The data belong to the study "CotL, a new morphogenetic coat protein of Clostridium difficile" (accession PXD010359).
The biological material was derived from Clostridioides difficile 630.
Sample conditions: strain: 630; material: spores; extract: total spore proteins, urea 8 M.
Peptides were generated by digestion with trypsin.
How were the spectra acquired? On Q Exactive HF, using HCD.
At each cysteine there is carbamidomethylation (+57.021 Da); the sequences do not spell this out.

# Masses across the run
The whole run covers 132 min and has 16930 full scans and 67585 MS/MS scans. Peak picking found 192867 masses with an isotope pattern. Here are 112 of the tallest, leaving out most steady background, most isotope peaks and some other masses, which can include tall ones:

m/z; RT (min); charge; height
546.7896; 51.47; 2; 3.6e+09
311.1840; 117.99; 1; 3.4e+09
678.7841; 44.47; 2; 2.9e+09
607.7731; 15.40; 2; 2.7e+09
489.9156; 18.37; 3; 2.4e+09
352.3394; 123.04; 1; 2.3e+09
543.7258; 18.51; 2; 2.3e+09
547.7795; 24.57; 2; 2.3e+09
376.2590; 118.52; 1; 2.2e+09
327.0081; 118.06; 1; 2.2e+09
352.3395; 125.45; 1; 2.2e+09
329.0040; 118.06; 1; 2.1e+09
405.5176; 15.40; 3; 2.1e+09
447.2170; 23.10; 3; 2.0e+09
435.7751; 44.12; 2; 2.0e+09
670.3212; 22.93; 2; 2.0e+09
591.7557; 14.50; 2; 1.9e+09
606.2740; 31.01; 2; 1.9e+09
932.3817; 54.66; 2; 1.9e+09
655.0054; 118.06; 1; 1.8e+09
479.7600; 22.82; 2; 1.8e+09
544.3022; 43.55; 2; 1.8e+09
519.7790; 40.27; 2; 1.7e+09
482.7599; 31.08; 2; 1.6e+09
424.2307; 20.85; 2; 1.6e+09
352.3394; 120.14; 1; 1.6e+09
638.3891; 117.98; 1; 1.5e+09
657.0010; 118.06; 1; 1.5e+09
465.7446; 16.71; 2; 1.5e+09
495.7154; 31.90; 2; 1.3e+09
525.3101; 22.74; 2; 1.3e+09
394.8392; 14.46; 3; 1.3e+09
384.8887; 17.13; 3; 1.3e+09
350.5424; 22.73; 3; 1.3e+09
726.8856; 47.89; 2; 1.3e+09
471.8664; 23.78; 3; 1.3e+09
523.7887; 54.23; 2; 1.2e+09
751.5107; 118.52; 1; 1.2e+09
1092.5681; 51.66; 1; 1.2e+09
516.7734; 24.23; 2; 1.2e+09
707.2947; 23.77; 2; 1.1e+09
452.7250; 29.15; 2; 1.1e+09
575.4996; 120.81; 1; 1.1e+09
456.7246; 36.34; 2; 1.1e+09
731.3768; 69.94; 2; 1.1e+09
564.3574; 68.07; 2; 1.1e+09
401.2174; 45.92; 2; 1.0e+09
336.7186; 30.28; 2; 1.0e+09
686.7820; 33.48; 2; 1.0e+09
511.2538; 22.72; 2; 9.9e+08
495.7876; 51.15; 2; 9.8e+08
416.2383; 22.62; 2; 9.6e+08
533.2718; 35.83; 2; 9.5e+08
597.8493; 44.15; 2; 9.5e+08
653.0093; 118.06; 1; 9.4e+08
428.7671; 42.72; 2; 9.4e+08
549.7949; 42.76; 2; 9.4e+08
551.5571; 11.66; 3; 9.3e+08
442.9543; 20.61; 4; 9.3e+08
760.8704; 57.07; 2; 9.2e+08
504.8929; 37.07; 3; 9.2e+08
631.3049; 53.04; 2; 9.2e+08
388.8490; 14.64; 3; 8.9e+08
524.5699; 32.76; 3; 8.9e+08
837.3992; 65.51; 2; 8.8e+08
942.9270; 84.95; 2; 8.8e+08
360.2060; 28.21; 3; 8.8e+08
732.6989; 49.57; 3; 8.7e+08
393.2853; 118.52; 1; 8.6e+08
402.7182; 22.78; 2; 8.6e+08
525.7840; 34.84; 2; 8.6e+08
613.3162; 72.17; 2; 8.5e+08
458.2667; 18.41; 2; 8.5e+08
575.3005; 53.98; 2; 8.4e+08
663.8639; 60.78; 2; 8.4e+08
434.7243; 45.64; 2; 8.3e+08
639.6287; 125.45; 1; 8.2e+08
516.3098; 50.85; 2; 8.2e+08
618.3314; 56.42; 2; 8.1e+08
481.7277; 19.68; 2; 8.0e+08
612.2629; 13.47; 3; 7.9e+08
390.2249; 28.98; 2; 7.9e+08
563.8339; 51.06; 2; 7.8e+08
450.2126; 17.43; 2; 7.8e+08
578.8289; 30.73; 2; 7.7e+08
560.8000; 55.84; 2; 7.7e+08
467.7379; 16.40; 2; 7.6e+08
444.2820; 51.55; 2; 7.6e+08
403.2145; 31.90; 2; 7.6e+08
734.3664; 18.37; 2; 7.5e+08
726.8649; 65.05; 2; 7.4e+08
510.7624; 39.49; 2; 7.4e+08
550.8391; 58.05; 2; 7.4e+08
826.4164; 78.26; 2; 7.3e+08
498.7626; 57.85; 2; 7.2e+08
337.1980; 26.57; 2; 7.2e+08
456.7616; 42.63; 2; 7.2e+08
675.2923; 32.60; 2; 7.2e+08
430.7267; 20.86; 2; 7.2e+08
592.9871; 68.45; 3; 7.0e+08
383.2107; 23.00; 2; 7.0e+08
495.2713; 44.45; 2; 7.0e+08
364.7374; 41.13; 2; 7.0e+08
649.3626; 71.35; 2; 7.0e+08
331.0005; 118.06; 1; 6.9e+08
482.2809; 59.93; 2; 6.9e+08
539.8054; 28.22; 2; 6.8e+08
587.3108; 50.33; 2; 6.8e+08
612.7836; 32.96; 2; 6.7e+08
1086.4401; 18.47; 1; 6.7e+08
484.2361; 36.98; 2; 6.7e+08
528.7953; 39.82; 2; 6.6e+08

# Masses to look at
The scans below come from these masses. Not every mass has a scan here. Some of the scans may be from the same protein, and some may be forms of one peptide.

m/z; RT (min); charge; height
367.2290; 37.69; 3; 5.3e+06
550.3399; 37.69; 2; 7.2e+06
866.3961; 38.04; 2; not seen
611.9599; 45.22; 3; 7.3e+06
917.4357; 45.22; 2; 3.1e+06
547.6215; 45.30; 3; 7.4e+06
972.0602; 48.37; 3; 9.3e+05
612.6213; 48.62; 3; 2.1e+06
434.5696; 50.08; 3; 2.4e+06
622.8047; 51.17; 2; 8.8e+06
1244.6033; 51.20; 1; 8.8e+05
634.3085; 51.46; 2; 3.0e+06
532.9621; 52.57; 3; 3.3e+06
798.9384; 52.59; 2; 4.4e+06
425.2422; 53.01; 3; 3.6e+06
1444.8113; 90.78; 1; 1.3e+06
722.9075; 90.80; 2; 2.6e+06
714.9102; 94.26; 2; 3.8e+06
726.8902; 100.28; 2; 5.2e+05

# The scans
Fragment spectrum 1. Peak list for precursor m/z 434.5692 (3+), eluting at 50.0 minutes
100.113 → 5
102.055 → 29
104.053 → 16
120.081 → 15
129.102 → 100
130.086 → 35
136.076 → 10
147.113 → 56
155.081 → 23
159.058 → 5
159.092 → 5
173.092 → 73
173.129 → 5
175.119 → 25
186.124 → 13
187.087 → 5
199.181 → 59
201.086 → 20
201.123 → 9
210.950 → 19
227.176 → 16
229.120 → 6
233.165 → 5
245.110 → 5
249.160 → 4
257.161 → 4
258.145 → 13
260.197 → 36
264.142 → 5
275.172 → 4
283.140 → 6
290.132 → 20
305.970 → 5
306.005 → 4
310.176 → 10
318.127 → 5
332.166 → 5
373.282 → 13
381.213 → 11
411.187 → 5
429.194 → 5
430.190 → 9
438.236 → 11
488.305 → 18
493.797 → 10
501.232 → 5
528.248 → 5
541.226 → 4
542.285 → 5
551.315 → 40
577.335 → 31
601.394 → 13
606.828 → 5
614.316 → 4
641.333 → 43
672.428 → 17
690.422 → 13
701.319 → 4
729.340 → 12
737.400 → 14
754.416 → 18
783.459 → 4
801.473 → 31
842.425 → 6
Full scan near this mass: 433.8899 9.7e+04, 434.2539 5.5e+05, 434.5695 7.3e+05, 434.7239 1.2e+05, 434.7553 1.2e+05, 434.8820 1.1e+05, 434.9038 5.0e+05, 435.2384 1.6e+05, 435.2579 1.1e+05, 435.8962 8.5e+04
Rank 1: AEDGKEALDILK (99%)
Peak identities: 102.055 [E immonium] | 129.102 [y1-H2O] | 130.086 [y1-NH3] | 147.113 [y1] | 173.092 [a2] | 201.086 [b2] | 260.197 [y2] | 373.282 [y3] | 430.190 [int. EDGK] | 488.305 [y4] | 493.797 [y9^2+] | 501.232 [b5] | 551.315 [y10^2+] | 601.394 [y5] | 606.828 [y11-H2O^2+] | 672.428 [y6] | 701.319 [b7] | 783.459 [y7-H2O] | 801.473 [y7]

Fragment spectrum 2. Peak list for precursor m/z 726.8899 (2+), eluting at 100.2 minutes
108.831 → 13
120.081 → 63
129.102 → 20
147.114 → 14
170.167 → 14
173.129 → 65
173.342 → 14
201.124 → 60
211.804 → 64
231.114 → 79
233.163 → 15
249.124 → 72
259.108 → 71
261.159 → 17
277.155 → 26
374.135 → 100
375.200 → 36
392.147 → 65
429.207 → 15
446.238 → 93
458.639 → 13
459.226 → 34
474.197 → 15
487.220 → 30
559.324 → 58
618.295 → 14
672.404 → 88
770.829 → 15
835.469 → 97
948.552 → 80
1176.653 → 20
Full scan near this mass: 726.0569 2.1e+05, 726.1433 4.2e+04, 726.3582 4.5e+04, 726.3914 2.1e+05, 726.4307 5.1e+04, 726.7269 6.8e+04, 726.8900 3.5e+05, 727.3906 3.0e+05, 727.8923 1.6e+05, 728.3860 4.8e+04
Rank 1: EFDILYLLANNK (99%)
Peak identities: 120.081 [F immonium] | 129.102 [y1-H2O] | 147.114 [y1] | 249.124 [a2] | 259.108 [b2-H2O] | 261.159 [y2] | 277.155 [int. LY] | 374.135 [b3-H2O] | 375.200 [y3] | 392.147 [b3] | 429.207 [y4-NH3] | 446.238 [y4] | 487.220 [b4-H2O] | 559.324 [y5] | 672.404 [y6] | 835.469 [y7] | 948.552 [y8] | 1176.653 [y10]

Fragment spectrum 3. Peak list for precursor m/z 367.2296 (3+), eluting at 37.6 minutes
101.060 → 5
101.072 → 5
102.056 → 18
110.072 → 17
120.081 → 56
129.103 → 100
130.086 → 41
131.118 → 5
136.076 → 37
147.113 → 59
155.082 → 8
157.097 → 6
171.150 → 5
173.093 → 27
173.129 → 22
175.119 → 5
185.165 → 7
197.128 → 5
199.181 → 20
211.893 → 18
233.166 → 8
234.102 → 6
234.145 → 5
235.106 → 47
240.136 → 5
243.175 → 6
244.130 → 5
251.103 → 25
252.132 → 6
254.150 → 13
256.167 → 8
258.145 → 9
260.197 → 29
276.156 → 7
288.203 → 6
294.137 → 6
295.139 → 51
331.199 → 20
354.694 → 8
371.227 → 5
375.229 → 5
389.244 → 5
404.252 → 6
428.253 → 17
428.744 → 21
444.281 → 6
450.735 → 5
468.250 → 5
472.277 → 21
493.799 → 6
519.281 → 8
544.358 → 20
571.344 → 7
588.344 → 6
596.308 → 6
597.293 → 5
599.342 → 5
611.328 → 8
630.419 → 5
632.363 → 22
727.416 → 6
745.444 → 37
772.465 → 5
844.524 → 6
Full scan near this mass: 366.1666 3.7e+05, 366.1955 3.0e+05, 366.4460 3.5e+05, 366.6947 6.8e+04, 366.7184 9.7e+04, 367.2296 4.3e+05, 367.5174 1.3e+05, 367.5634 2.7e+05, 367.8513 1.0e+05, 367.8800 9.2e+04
Rank 1: VGVVIIDKEK (99%)
Peak identities: 102.056 [E immonium] | 129.103 [a2] | 130.086 [y1-NH3] | 147.113 [y1] | 157.097 [b2] | 256.167 [b3] | 258.145 [y2-H2O] | 276.156 [y2] | 404.252 [y3] | 519.281 [y4] | 632.363 [y5] | 745.444 [y6] | 844.524 [y7]

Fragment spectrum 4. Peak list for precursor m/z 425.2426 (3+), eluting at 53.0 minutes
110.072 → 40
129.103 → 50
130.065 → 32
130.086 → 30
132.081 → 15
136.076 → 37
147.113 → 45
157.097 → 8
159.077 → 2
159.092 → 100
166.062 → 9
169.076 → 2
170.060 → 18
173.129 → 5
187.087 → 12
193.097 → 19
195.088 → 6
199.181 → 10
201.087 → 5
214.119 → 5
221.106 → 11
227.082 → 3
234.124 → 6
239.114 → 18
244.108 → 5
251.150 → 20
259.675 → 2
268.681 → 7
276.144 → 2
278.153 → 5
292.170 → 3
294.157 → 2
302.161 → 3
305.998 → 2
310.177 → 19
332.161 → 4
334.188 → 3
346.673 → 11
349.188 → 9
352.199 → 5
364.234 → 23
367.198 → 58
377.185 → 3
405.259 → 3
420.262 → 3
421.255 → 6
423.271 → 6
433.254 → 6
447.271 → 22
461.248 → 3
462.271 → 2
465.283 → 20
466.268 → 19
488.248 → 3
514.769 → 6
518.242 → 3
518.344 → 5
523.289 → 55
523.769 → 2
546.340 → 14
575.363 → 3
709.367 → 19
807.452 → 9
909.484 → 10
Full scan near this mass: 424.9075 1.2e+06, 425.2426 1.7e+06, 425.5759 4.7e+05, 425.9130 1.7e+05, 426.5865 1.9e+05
Rank 1: IIHTVWGVGYK at M+1 (98%)
Peak identities: 110.072 [H immonium] | 129.103 [y1-H2O] | 130.086 [y1-NH3] | 136.076 [Y immonium] | 147.113 [y1] | 157.097 [int. GV] | 159.092 [W immonium] | 199.181 [a2] | 214.119 [int. GVG] | 221.106 [int. HT-H2O] | 239.114 [int. HT] | 244.108 [int. WG] | 251.150 [int. IH] | 310.177 [y2] | 334.188 [int. IHT-H2O] | 346.673 [y6-NH3^2+] | 349.188 [y3-H2O] | 352.199 [int. IHT] | 364.234 [b3] | 367.198 [y3] | 377.185 [int. GVGY] | 447.271 [b4-H2O] | 465.283 [b4] | 466.268 [y4] | 514.769 [y9-H2O^2+] | 523.289 [y5] | 546.340 [b5-H2O] | 709.367 [y6] | 807.452 [b7] | 909.484 [y8]

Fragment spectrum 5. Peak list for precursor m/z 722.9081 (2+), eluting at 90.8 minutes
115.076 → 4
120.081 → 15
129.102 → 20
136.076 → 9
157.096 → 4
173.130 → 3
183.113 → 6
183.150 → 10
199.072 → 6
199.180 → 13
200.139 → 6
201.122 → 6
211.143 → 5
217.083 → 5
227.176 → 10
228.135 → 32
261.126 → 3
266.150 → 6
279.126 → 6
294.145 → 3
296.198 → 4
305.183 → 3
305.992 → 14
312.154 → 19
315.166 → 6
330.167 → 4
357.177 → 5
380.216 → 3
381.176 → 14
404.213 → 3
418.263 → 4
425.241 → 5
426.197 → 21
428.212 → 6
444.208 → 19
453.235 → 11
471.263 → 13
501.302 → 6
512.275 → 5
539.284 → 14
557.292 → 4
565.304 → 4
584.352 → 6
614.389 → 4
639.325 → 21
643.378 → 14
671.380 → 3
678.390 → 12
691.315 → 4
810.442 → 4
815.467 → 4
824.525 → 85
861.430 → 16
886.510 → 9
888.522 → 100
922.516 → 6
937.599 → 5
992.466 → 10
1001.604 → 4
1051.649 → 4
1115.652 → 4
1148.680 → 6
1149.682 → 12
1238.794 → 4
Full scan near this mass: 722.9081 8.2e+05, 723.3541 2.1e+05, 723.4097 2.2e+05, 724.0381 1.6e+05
Rank 1: ESLNIPILM(+15.99)LSAK (99%)
Peak identities: 129.102 [y1-H2O] | 199.072 [b2-H2O] | 200.139 [y2-H2O] | 201.122 [y2-NH3] | 217.083 [b2] | 305.183 [y3] | 312.154 [b3-H2O] | 315.166 [int. SLN] | 330.167 [b3] | 418.263 [y4] | 426.197 [b4-H2O] | 444.208 [b4] | 471.263 [int. PILM(+15.99)] | 501.302 [y9^2+] | 539.284 [b5-H2O] | 557.292 [b5] | 565.304 [y5] | 584.352 [int. PILM(+15.99)L] | 614.389 [y6-CH4SO] | 671.380 [int. PILM(+15.99)LS] | 678.390 [y6] | 824.525 [y8-CH4SO] | 888.522 [y8] | 1001.604 [y9] | 1051.649 [y10-CH4SO] | 1115.652 [y10]

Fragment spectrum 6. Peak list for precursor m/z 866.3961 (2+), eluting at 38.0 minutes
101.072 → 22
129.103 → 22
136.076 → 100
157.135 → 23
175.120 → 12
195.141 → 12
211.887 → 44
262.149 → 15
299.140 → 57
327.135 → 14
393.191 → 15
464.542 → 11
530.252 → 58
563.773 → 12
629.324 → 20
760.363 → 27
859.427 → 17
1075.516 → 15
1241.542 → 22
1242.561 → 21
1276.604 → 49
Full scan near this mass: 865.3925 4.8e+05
Rank 1: YYQSNNTVMVHMSR at M+2 (98%)
Peak identities: 101.072 [Q immonium] | 136.076 [Y immonium] | 175.120 [y1] | 262.149 [y2] | 299.140 [a2] | 327.135 [b2] | 393.191 [y3] | 530.252 [y4] | 629.324 [y5] | 760.363 [y6] | 859.427 [y7]

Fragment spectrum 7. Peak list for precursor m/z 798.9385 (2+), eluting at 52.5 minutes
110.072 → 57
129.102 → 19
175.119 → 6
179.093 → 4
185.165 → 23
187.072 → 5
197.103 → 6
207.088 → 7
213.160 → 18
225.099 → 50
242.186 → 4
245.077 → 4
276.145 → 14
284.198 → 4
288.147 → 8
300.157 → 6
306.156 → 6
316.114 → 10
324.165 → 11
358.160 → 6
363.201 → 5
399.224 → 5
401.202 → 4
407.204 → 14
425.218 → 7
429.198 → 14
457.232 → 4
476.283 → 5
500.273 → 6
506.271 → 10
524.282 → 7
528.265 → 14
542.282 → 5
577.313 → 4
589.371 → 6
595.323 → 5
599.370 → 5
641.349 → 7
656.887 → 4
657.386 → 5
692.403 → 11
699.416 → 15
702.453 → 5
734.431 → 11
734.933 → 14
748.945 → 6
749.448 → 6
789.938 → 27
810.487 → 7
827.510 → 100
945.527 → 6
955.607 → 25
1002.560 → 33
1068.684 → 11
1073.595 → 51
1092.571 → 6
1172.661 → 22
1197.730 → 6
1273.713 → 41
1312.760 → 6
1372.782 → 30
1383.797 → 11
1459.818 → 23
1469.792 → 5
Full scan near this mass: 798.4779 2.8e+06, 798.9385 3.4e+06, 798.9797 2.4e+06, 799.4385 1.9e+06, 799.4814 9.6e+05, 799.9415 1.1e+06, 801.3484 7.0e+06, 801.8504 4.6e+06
Rank 1: HSVTVAGNEIILTSR (99%)
Peak identities: 110.072 [H immonium] | 175.119 [y1] | 197.103 [a2] | 207.088 [b2-H2O] | 225.099 [b2] | 306.156 [b3-H2O] | 324.165 [b3] | 363.201 [y3] | 407.204 [b4-H2O] | 425.218 [b4] | 476.283 [y4] | 506.271 [b5-H2O] | 524.282 [b5] | 577.313 [b6-H2O] | 589.371 [y5] | 595.323 [b6] | 702.453 [y6] | 789.938 [parent-H2O^2+] | 945.527 [y8] | 1002.560 [y9] | 1073.595 [y10] | 1172.661 [y11] | 1273.713 [y12] | 1372.782 [y13] | 1459.818 [y14]
Another precursor seems to contribute: VLADELKPNLSLRK (2+), giving 213.160 [b2] | 284.198 [b3] | 399.224 [b4] | 528.265 [b5] | 641.349 [b6] | 827.510 [y7] | 955.607 [y8] | 1068.684 [y9] | 1197.730 [y10] | 1312.760 [y11] | 1383.797 [y12]

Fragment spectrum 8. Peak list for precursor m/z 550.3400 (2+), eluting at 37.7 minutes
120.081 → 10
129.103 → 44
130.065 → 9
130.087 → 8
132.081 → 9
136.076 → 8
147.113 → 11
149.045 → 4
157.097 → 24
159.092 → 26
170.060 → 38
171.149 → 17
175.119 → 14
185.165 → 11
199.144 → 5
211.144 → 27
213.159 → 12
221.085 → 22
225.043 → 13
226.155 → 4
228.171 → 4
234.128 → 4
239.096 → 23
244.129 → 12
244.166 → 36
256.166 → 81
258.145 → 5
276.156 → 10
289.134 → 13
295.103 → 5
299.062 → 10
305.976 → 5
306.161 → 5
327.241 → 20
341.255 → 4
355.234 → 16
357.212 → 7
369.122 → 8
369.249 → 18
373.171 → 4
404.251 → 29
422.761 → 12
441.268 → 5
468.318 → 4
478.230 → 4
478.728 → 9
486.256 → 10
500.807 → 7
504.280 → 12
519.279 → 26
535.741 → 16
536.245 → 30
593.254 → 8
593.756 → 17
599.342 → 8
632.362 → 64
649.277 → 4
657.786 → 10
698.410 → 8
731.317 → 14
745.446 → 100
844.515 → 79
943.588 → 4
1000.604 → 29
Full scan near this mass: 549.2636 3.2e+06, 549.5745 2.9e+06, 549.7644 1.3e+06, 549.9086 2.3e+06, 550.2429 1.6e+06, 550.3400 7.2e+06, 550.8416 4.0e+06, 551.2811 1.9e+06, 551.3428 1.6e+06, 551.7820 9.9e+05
The same neutral mass as scan 3, at another charge and at about the same time. The peaks in common include that scan's b3, y1, y2, y3, y4, y5, y6 and y7.
Rank 1: VGVVIIDKEK (99%)
Peak identities: 129.103 [a2] | 130.087 [y1-NH3] | 147.113 [y1] | 157.097 [b2] | 171.149 [int. VV-CO] | 185.165 [int. VI-CO] | 199.144 [int. VV] | 213.159 [int. VI] | 228.171 [a3] | 244.129 [int. DK] | 256.166 [b3] | 258.145 [y2-H2O] | 276.156 [y2] | 327.241 [a4] | 355.234 [b4] | 357.212 [int. IDK] | 369.249 [int. GVVI] | 373.171 [int. DKE] | 404.251 [y3] | 422.761 [y7^2+] | 441.268 [int. VIID] | 468.318 [b5] | 486.256 [int. IDKE] | 500.807 [y9^2+] | 519.279 [y4] | 632.362 [y5] | 745.446 [y6] | 844.515 [y7] | 943.588 [y8] | 1000.604 [y9]

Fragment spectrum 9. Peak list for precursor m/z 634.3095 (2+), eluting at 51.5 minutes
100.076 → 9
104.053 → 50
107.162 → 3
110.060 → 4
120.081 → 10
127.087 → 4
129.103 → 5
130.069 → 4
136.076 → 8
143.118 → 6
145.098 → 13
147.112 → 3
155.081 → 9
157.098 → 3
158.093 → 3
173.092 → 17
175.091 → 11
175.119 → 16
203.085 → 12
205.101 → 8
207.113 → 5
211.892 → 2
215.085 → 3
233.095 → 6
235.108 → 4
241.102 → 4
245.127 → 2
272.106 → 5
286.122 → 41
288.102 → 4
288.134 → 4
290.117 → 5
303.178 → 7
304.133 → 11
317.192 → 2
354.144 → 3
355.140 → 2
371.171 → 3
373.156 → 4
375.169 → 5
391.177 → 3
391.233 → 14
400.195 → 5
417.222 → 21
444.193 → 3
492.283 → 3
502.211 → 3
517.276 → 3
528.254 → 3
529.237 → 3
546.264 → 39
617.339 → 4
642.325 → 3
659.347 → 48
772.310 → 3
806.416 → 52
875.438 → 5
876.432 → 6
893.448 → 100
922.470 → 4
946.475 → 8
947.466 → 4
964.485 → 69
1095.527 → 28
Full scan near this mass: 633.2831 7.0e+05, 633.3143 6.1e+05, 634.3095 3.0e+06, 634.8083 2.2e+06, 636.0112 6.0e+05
Rank 1: ATMASFIENQR (99%)
Peak identities: 104.053 [M immonium] | 120.081 [F immonium] | 145.098 [a2] | 155.081 [b2-H2O] | 158.093 [y1-NH3] | 173.092 [b2] | 175.091 [int. MA-CO] | 175.119 [y1] | 203.085 [int. MA] | 205.101 [int. TM-CO] | 207.113 [int. SF-CO] | 215.085 [int. TM-H2O] | 233.095 [int. TM] | 235.108 [int. SF] | 272.106 [int. MAS-H2O] | 286.122 [b3-H2O] | 290.117 [int. MAS] | 303.178 [y2] | 304.133 [b3] | 375.169 [b4] | 400.195 [y3-NH3] | 417.222 [y3] | 444.193 [b5-H2O] | 528.254 [y4-H2O] | 529.237 [y4-NH3] | 546.264 [y4] | 642.325 [y5-NH3] | 659.347 [y5] | 806.416 [y6] | 875.438 [y7-H2O] | 893.448 [y7] | 946.475 [y8-H2O] | 947.466 [y8-NH3] | 964.485 [y8] | 1095.527 [y9]

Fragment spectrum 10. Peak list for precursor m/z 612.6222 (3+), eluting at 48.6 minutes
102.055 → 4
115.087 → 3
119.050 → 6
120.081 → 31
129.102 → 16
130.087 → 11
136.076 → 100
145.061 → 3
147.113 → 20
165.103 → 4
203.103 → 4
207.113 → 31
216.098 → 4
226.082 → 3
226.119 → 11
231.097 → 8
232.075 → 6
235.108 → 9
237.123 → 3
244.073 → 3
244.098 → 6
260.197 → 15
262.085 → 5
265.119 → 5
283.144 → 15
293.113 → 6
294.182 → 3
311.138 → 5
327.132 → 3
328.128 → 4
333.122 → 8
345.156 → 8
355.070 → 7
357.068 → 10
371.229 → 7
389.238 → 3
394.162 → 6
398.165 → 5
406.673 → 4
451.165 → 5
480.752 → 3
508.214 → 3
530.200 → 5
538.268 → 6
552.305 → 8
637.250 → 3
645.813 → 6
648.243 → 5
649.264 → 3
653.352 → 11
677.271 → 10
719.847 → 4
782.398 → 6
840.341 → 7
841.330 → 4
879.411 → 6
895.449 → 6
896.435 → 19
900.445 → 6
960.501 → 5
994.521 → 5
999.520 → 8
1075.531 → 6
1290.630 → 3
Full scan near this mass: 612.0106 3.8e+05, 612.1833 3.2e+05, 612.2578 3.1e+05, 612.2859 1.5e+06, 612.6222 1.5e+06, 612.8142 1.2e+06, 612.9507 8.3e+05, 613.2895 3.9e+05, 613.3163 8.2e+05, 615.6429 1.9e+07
Rank 1: AYYFSGAN(+0.98)NEDKDVIK at M+1 (65%)
Peak identities: 102.055 [E immonium] | 120.081 [F immonium] | 129.102 [y1-H2O] | 130.087 [y1-NH3] | 136.076 [Y immonium] | 145.061 [int. SG] | 147.113 [y1] | 207.113 [a2] | 216.098 [int. SGA] | 235.108 [b2] | 260.197 [y2] | 283.144 [int. YF-CO] | 311.138 [int. YF] | 327.132 [int. YY] | 480.752 [y8^2+] | 538.268 [y9^2+] | 645.813 [y12^2+] | 960.501 [y8] | 1075.531 [y9]

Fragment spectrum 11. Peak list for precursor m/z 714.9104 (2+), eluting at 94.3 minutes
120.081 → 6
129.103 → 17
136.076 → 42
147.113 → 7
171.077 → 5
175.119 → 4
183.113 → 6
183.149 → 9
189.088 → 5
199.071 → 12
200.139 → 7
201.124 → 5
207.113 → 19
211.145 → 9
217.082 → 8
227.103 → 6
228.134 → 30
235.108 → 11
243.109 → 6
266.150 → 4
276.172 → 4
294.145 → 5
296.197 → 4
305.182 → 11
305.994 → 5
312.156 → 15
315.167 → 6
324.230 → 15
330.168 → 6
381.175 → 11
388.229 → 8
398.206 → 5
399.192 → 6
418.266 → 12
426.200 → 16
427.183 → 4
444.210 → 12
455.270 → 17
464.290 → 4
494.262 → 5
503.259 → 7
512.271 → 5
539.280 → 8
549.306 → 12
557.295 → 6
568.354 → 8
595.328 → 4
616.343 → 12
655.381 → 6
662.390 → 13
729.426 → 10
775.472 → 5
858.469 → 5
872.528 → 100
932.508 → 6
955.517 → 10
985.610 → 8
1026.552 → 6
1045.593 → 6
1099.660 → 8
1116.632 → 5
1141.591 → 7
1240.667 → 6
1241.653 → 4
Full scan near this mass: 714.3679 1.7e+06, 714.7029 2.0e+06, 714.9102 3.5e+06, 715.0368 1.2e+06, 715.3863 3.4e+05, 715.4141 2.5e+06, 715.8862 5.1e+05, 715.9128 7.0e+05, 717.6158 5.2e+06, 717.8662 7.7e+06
Against scan 5, the neutral mass is about 16.00 Da lighter. The peaks in common include scan 5's b2, b3, b4, b5, y3 and y4. Moved by the same mass: scan 5's y5 to 549.306, y6 to 662.390, y8 to 872.528, y9 to 985.610, y10 to 1099.660.
Rank 1: ESLNIPILMLSAK (99%)
Peak identities: 129.103 [y1-H2O] | 147.113 [y1] | 183.149 [int. IP-CO] | 189.088 [a2] | 199.071 [b2-H2O] | 200.139 [y2-H2O] | 201.124 [y2-NH3] | 211.145 [int. IP] | 217.082 [b2] | 228.134 [int. LN] | 305.182 [y3] | 312.156 [b3-H2O] | 315.167 [int. SLN] | 324.230 [int. IPI] | 330.168 [b3] | 418.266 [y4] | 426.200 [b4-H2O] | 427.183 [b4-NH3] | 444.210 [b4] | 455.270 [int. PILM] | 539.280 [b5-H2O] | 549.306 [y5] | 557.295 [b5] | 568.354 [int. PILML] | 655.381 [int. PILMLS] | 662.390 [y6] | 775.472 [y7] | 872.528 [y8] | 985.610 [y9] | 1099.660 [y10]
Another precursor seems to contribute: YALDYFKVDAPEILDNVR (3+), giving 175.119 [y1] | 235.108 [b2] | 388.229 [y3] | 503.259 [y4] | 616.343 [y5] | 729.426 [y6] | 858.469 [y7] | 955.517 [y8] | 1026.552 [y9] | 1141.591 [y10]

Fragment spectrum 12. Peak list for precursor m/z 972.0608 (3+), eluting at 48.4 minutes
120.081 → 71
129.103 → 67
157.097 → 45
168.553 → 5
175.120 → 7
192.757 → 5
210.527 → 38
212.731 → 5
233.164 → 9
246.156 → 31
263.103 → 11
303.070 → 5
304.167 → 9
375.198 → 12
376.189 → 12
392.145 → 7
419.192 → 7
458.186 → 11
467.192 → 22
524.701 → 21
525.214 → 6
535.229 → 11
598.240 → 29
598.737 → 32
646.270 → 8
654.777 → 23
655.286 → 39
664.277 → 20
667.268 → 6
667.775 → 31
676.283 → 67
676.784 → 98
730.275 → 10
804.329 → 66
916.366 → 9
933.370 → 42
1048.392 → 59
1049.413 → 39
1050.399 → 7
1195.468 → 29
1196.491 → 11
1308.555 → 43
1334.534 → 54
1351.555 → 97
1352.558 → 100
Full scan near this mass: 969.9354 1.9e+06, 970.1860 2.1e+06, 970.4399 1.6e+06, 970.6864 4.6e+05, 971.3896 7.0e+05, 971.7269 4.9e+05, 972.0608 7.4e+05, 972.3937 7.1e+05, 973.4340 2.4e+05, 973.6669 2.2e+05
Rank 1: ENSTDKEENSDGNDSQKDSNNDNNDK at M+1 (35%); alternatively ENSTDKEEN(+0.98)SDGNDSQKDSNNDNNDK (15%)
A deamidated peptide is hard to tell from a heavier isotope of the unmodified one.
Peak identities, taking the likeliest candidate: 129.103 [y1-H2O] | 376.189 [y3] | 458.186 [b8-H2O^2+] | 467.192 [b8^2+] | 646.270 [y11^2+] | 804.329 [b7] | 916.366 [b8-NH3] | 933.370 [b8]

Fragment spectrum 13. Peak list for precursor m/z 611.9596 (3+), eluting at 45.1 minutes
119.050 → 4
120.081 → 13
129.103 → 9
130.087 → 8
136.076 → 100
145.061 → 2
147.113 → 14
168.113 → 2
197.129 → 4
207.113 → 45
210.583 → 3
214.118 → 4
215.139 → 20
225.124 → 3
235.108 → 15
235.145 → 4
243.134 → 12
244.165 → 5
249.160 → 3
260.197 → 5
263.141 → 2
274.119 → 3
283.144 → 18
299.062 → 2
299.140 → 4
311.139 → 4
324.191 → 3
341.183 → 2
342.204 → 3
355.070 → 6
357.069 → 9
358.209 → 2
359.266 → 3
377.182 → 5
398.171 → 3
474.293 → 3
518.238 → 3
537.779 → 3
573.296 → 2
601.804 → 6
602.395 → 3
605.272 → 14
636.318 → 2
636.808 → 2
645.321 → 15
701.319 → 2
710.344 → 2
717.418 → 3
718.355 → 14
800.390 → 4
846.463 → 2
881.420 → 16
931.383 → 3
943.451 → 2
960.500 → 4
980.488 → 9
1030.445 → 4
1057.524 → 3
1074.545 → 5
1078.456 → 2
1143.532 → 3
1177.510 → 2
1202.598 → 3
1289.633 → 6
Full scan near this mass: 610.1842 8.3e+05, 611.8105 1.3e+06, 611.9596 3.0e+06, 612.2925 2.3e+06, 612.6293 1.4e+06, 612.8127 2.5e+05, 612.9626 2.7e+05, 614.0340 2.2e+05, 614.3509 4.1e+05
Rank 1: AYYFSGANNEDKDVIK (99%)
Peak identities: 120.081 [F immonium] | 129.103 [y1-H2O] | 130.087 [y1-NH3] | 136.076 [Y immonium] | 145.061 [int. SG] | 147.113 [y1] | 207.113 [a2] | 235.108 [b2] | 260.197 [y2] | 283.144 [int. YF-CO] | 311.139 [int. YF] | 359.266 [y3] | 398.171 [b3] | 474.293 [y4] | 537.779 [y9^2+] | 573.296 [y10^2+] | 601.804 [y11^2+] | 636.318 [y12-H2O^2+] | 636.808 [y12-NH3^2+] | 645.321 [y12^2+] | 710.344 [y13-NH3^2+] | 717.418 [y6] | 800.390 [y14^2+] | 846.463 [y7] | 960.500 [y8] | 1057.524 [y9-NH3] | 1074.545 [y9] | 1202.598 [y11] | 1289.633 [y12]

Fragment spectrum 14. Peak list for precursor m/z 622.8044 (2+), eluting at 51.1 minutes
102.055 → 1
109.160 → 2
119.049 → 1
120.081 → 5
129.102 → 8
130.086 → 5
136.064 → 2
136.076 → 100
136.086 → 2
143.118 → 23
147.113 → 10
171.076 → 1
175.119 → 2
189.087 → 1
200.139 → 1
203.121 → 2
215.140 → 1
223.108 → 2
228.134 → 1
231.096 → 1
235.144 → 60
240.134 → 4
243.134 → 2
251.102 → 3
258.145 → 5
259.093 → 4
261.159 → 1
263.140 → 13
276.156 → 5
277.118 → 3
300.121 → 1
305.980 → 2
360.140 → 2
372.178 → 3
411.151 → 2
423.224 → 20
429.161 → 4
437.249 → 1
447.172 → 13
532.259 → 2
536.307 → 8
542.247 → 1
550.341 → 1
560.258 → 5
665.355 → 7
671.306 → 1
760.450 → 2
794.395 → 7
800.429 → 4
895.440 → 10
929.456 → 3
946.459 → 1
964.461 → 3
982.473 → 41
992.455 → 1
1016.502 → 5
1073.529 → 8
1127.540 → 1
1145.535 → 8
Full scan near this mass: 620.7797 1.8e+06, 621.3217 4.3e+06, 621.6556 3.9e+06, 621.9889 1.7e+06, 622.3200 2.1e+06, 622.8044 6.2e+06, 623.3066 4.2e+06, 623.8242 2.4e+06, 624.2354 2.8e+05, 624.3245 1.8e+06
Rank 1: VYSTEEIFEK (99%)
Peak identities: 102.055 [E immonium] | 120.081 [F immonium] | 129.102 [y1-H2O] | 130.086 [y1-NH3] | 136.076 [Y immonium] | 147.113 [y1] | 171.076 [int. ST-H2O] | 189.087 [int. ST] | 215.140 [int. EI-CO] | 223.108 [int. YS-CO] | 231.096 [int. TE] | 235.144 [a2] | 243.134 [int. EI] | 251.102 [int. YS] | 258.145 [y2-H2O] | 259.093 [int. EE] | 261.159 [int. IF] | 263.140 [b2] | 276.156 [y2] | 277.118 [int. FE] | 360.140 [int. TEE] | 372.178 [int. EEI] | 423.224 [y3] | 447.172 [int. STEE] | 536.307 [y4] | 665.355 [y5] | 794.395 [y6] | 895.440 [y7] | 964.461 [y8-H2O] | 982.473 [y8] | 1145.535 [y9]

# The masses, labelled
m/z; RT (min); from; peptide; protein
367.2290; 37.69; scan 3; VGVVIIDKEK; Stage 0 sporulation protein A homolog (Q181K2)
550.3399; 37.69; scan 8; VGVVIIDKEK; Stage 0 sporulation protein A homolog (Q181K2)
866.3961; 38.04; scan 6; YYQSNNTVMVHMSR at M+2; Stage 0 sporulation protein A homolog (Q181K2)
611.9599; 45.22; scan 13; AYYFSGANNEDKDVIK; Stage 0 sporulation protein A homolog (Q181K2)
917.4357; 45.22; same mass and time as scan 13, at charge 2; AYYFSGANNEDKDVIK; Stage 0 sporulation protein A homolog (Q181K2)
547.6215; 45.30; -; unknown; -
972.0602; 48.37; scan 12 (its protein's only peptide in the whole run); ENSTDKEENSDGNDSQKDSNNDNNDK at M+1 (only a guess); Cytochrome C assembly protein (Q184J9), if the peptide is right (rests on one peptide)
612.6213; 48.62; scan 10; AYYFSGAN(+0.98)NEDKDVIK at M+1 (uncertain); Stage 0 sporulation protein A homolog (Q181K2), if the peptide is right
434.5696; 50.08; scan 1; AEDGKEALDILK; Stage 0 sporulation protein A homolog (Q181K2)
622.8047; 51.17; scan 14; VYSTEEIFEK; Stage 0 sporulation protein A homolog (Q181K2)
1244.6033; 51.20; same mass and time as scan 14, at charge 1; VYSTEEIFEK; Stage 0 sporulation protein A homolog (Q181K2)
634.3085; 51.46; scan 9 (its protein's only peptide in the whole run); ATMASFIENQR; Cytochrome C assembly protein (Q184J9) (rests on one peptide)
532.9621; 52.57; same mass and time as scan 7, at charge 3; HSVTVAGNEIILTSR; Stage 0 sporulation protein A homolog (Q181K2)
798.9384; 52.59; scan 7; HSVTVAGNEIILTSR; Stage 0 sporulation protein A homolog (Q181K2)
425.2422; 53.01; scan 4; IIHTVWGVGYK at M+1; Stage 0 sporulation protein A homolog (Q181K2)
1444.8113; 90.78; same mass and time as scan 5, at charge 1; ESLNIPILM(+15.99)LSAK; Stage 0 sporulation protein A homolog (Q181K2)
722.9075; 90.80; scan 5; ESLNIPILM(+15.99)LSAK; Stage 0 sporulation protein A homolog (Q181K2)
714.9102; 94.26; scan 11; ESLNIPILMLSAK; Stage 0 sporulation protein A homolog (Q181K2)
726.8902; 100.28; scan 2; EFDILYLLANNK; Stage 0 sporulation protein A homolog (Q181K2)

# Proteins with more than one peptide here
- Scans 1, 2, 3, 4, 5, 6, 7, 8, 11, 13 and 14: 9 peptides of Stage 0 sporulation protein A homolog (CD630_36000, Q181K2). These scans cover residues 32-43, 70-82, 120-172, 175-184, 190-203 and 217-227 of its 230 residues. Scan 10 may belong here too.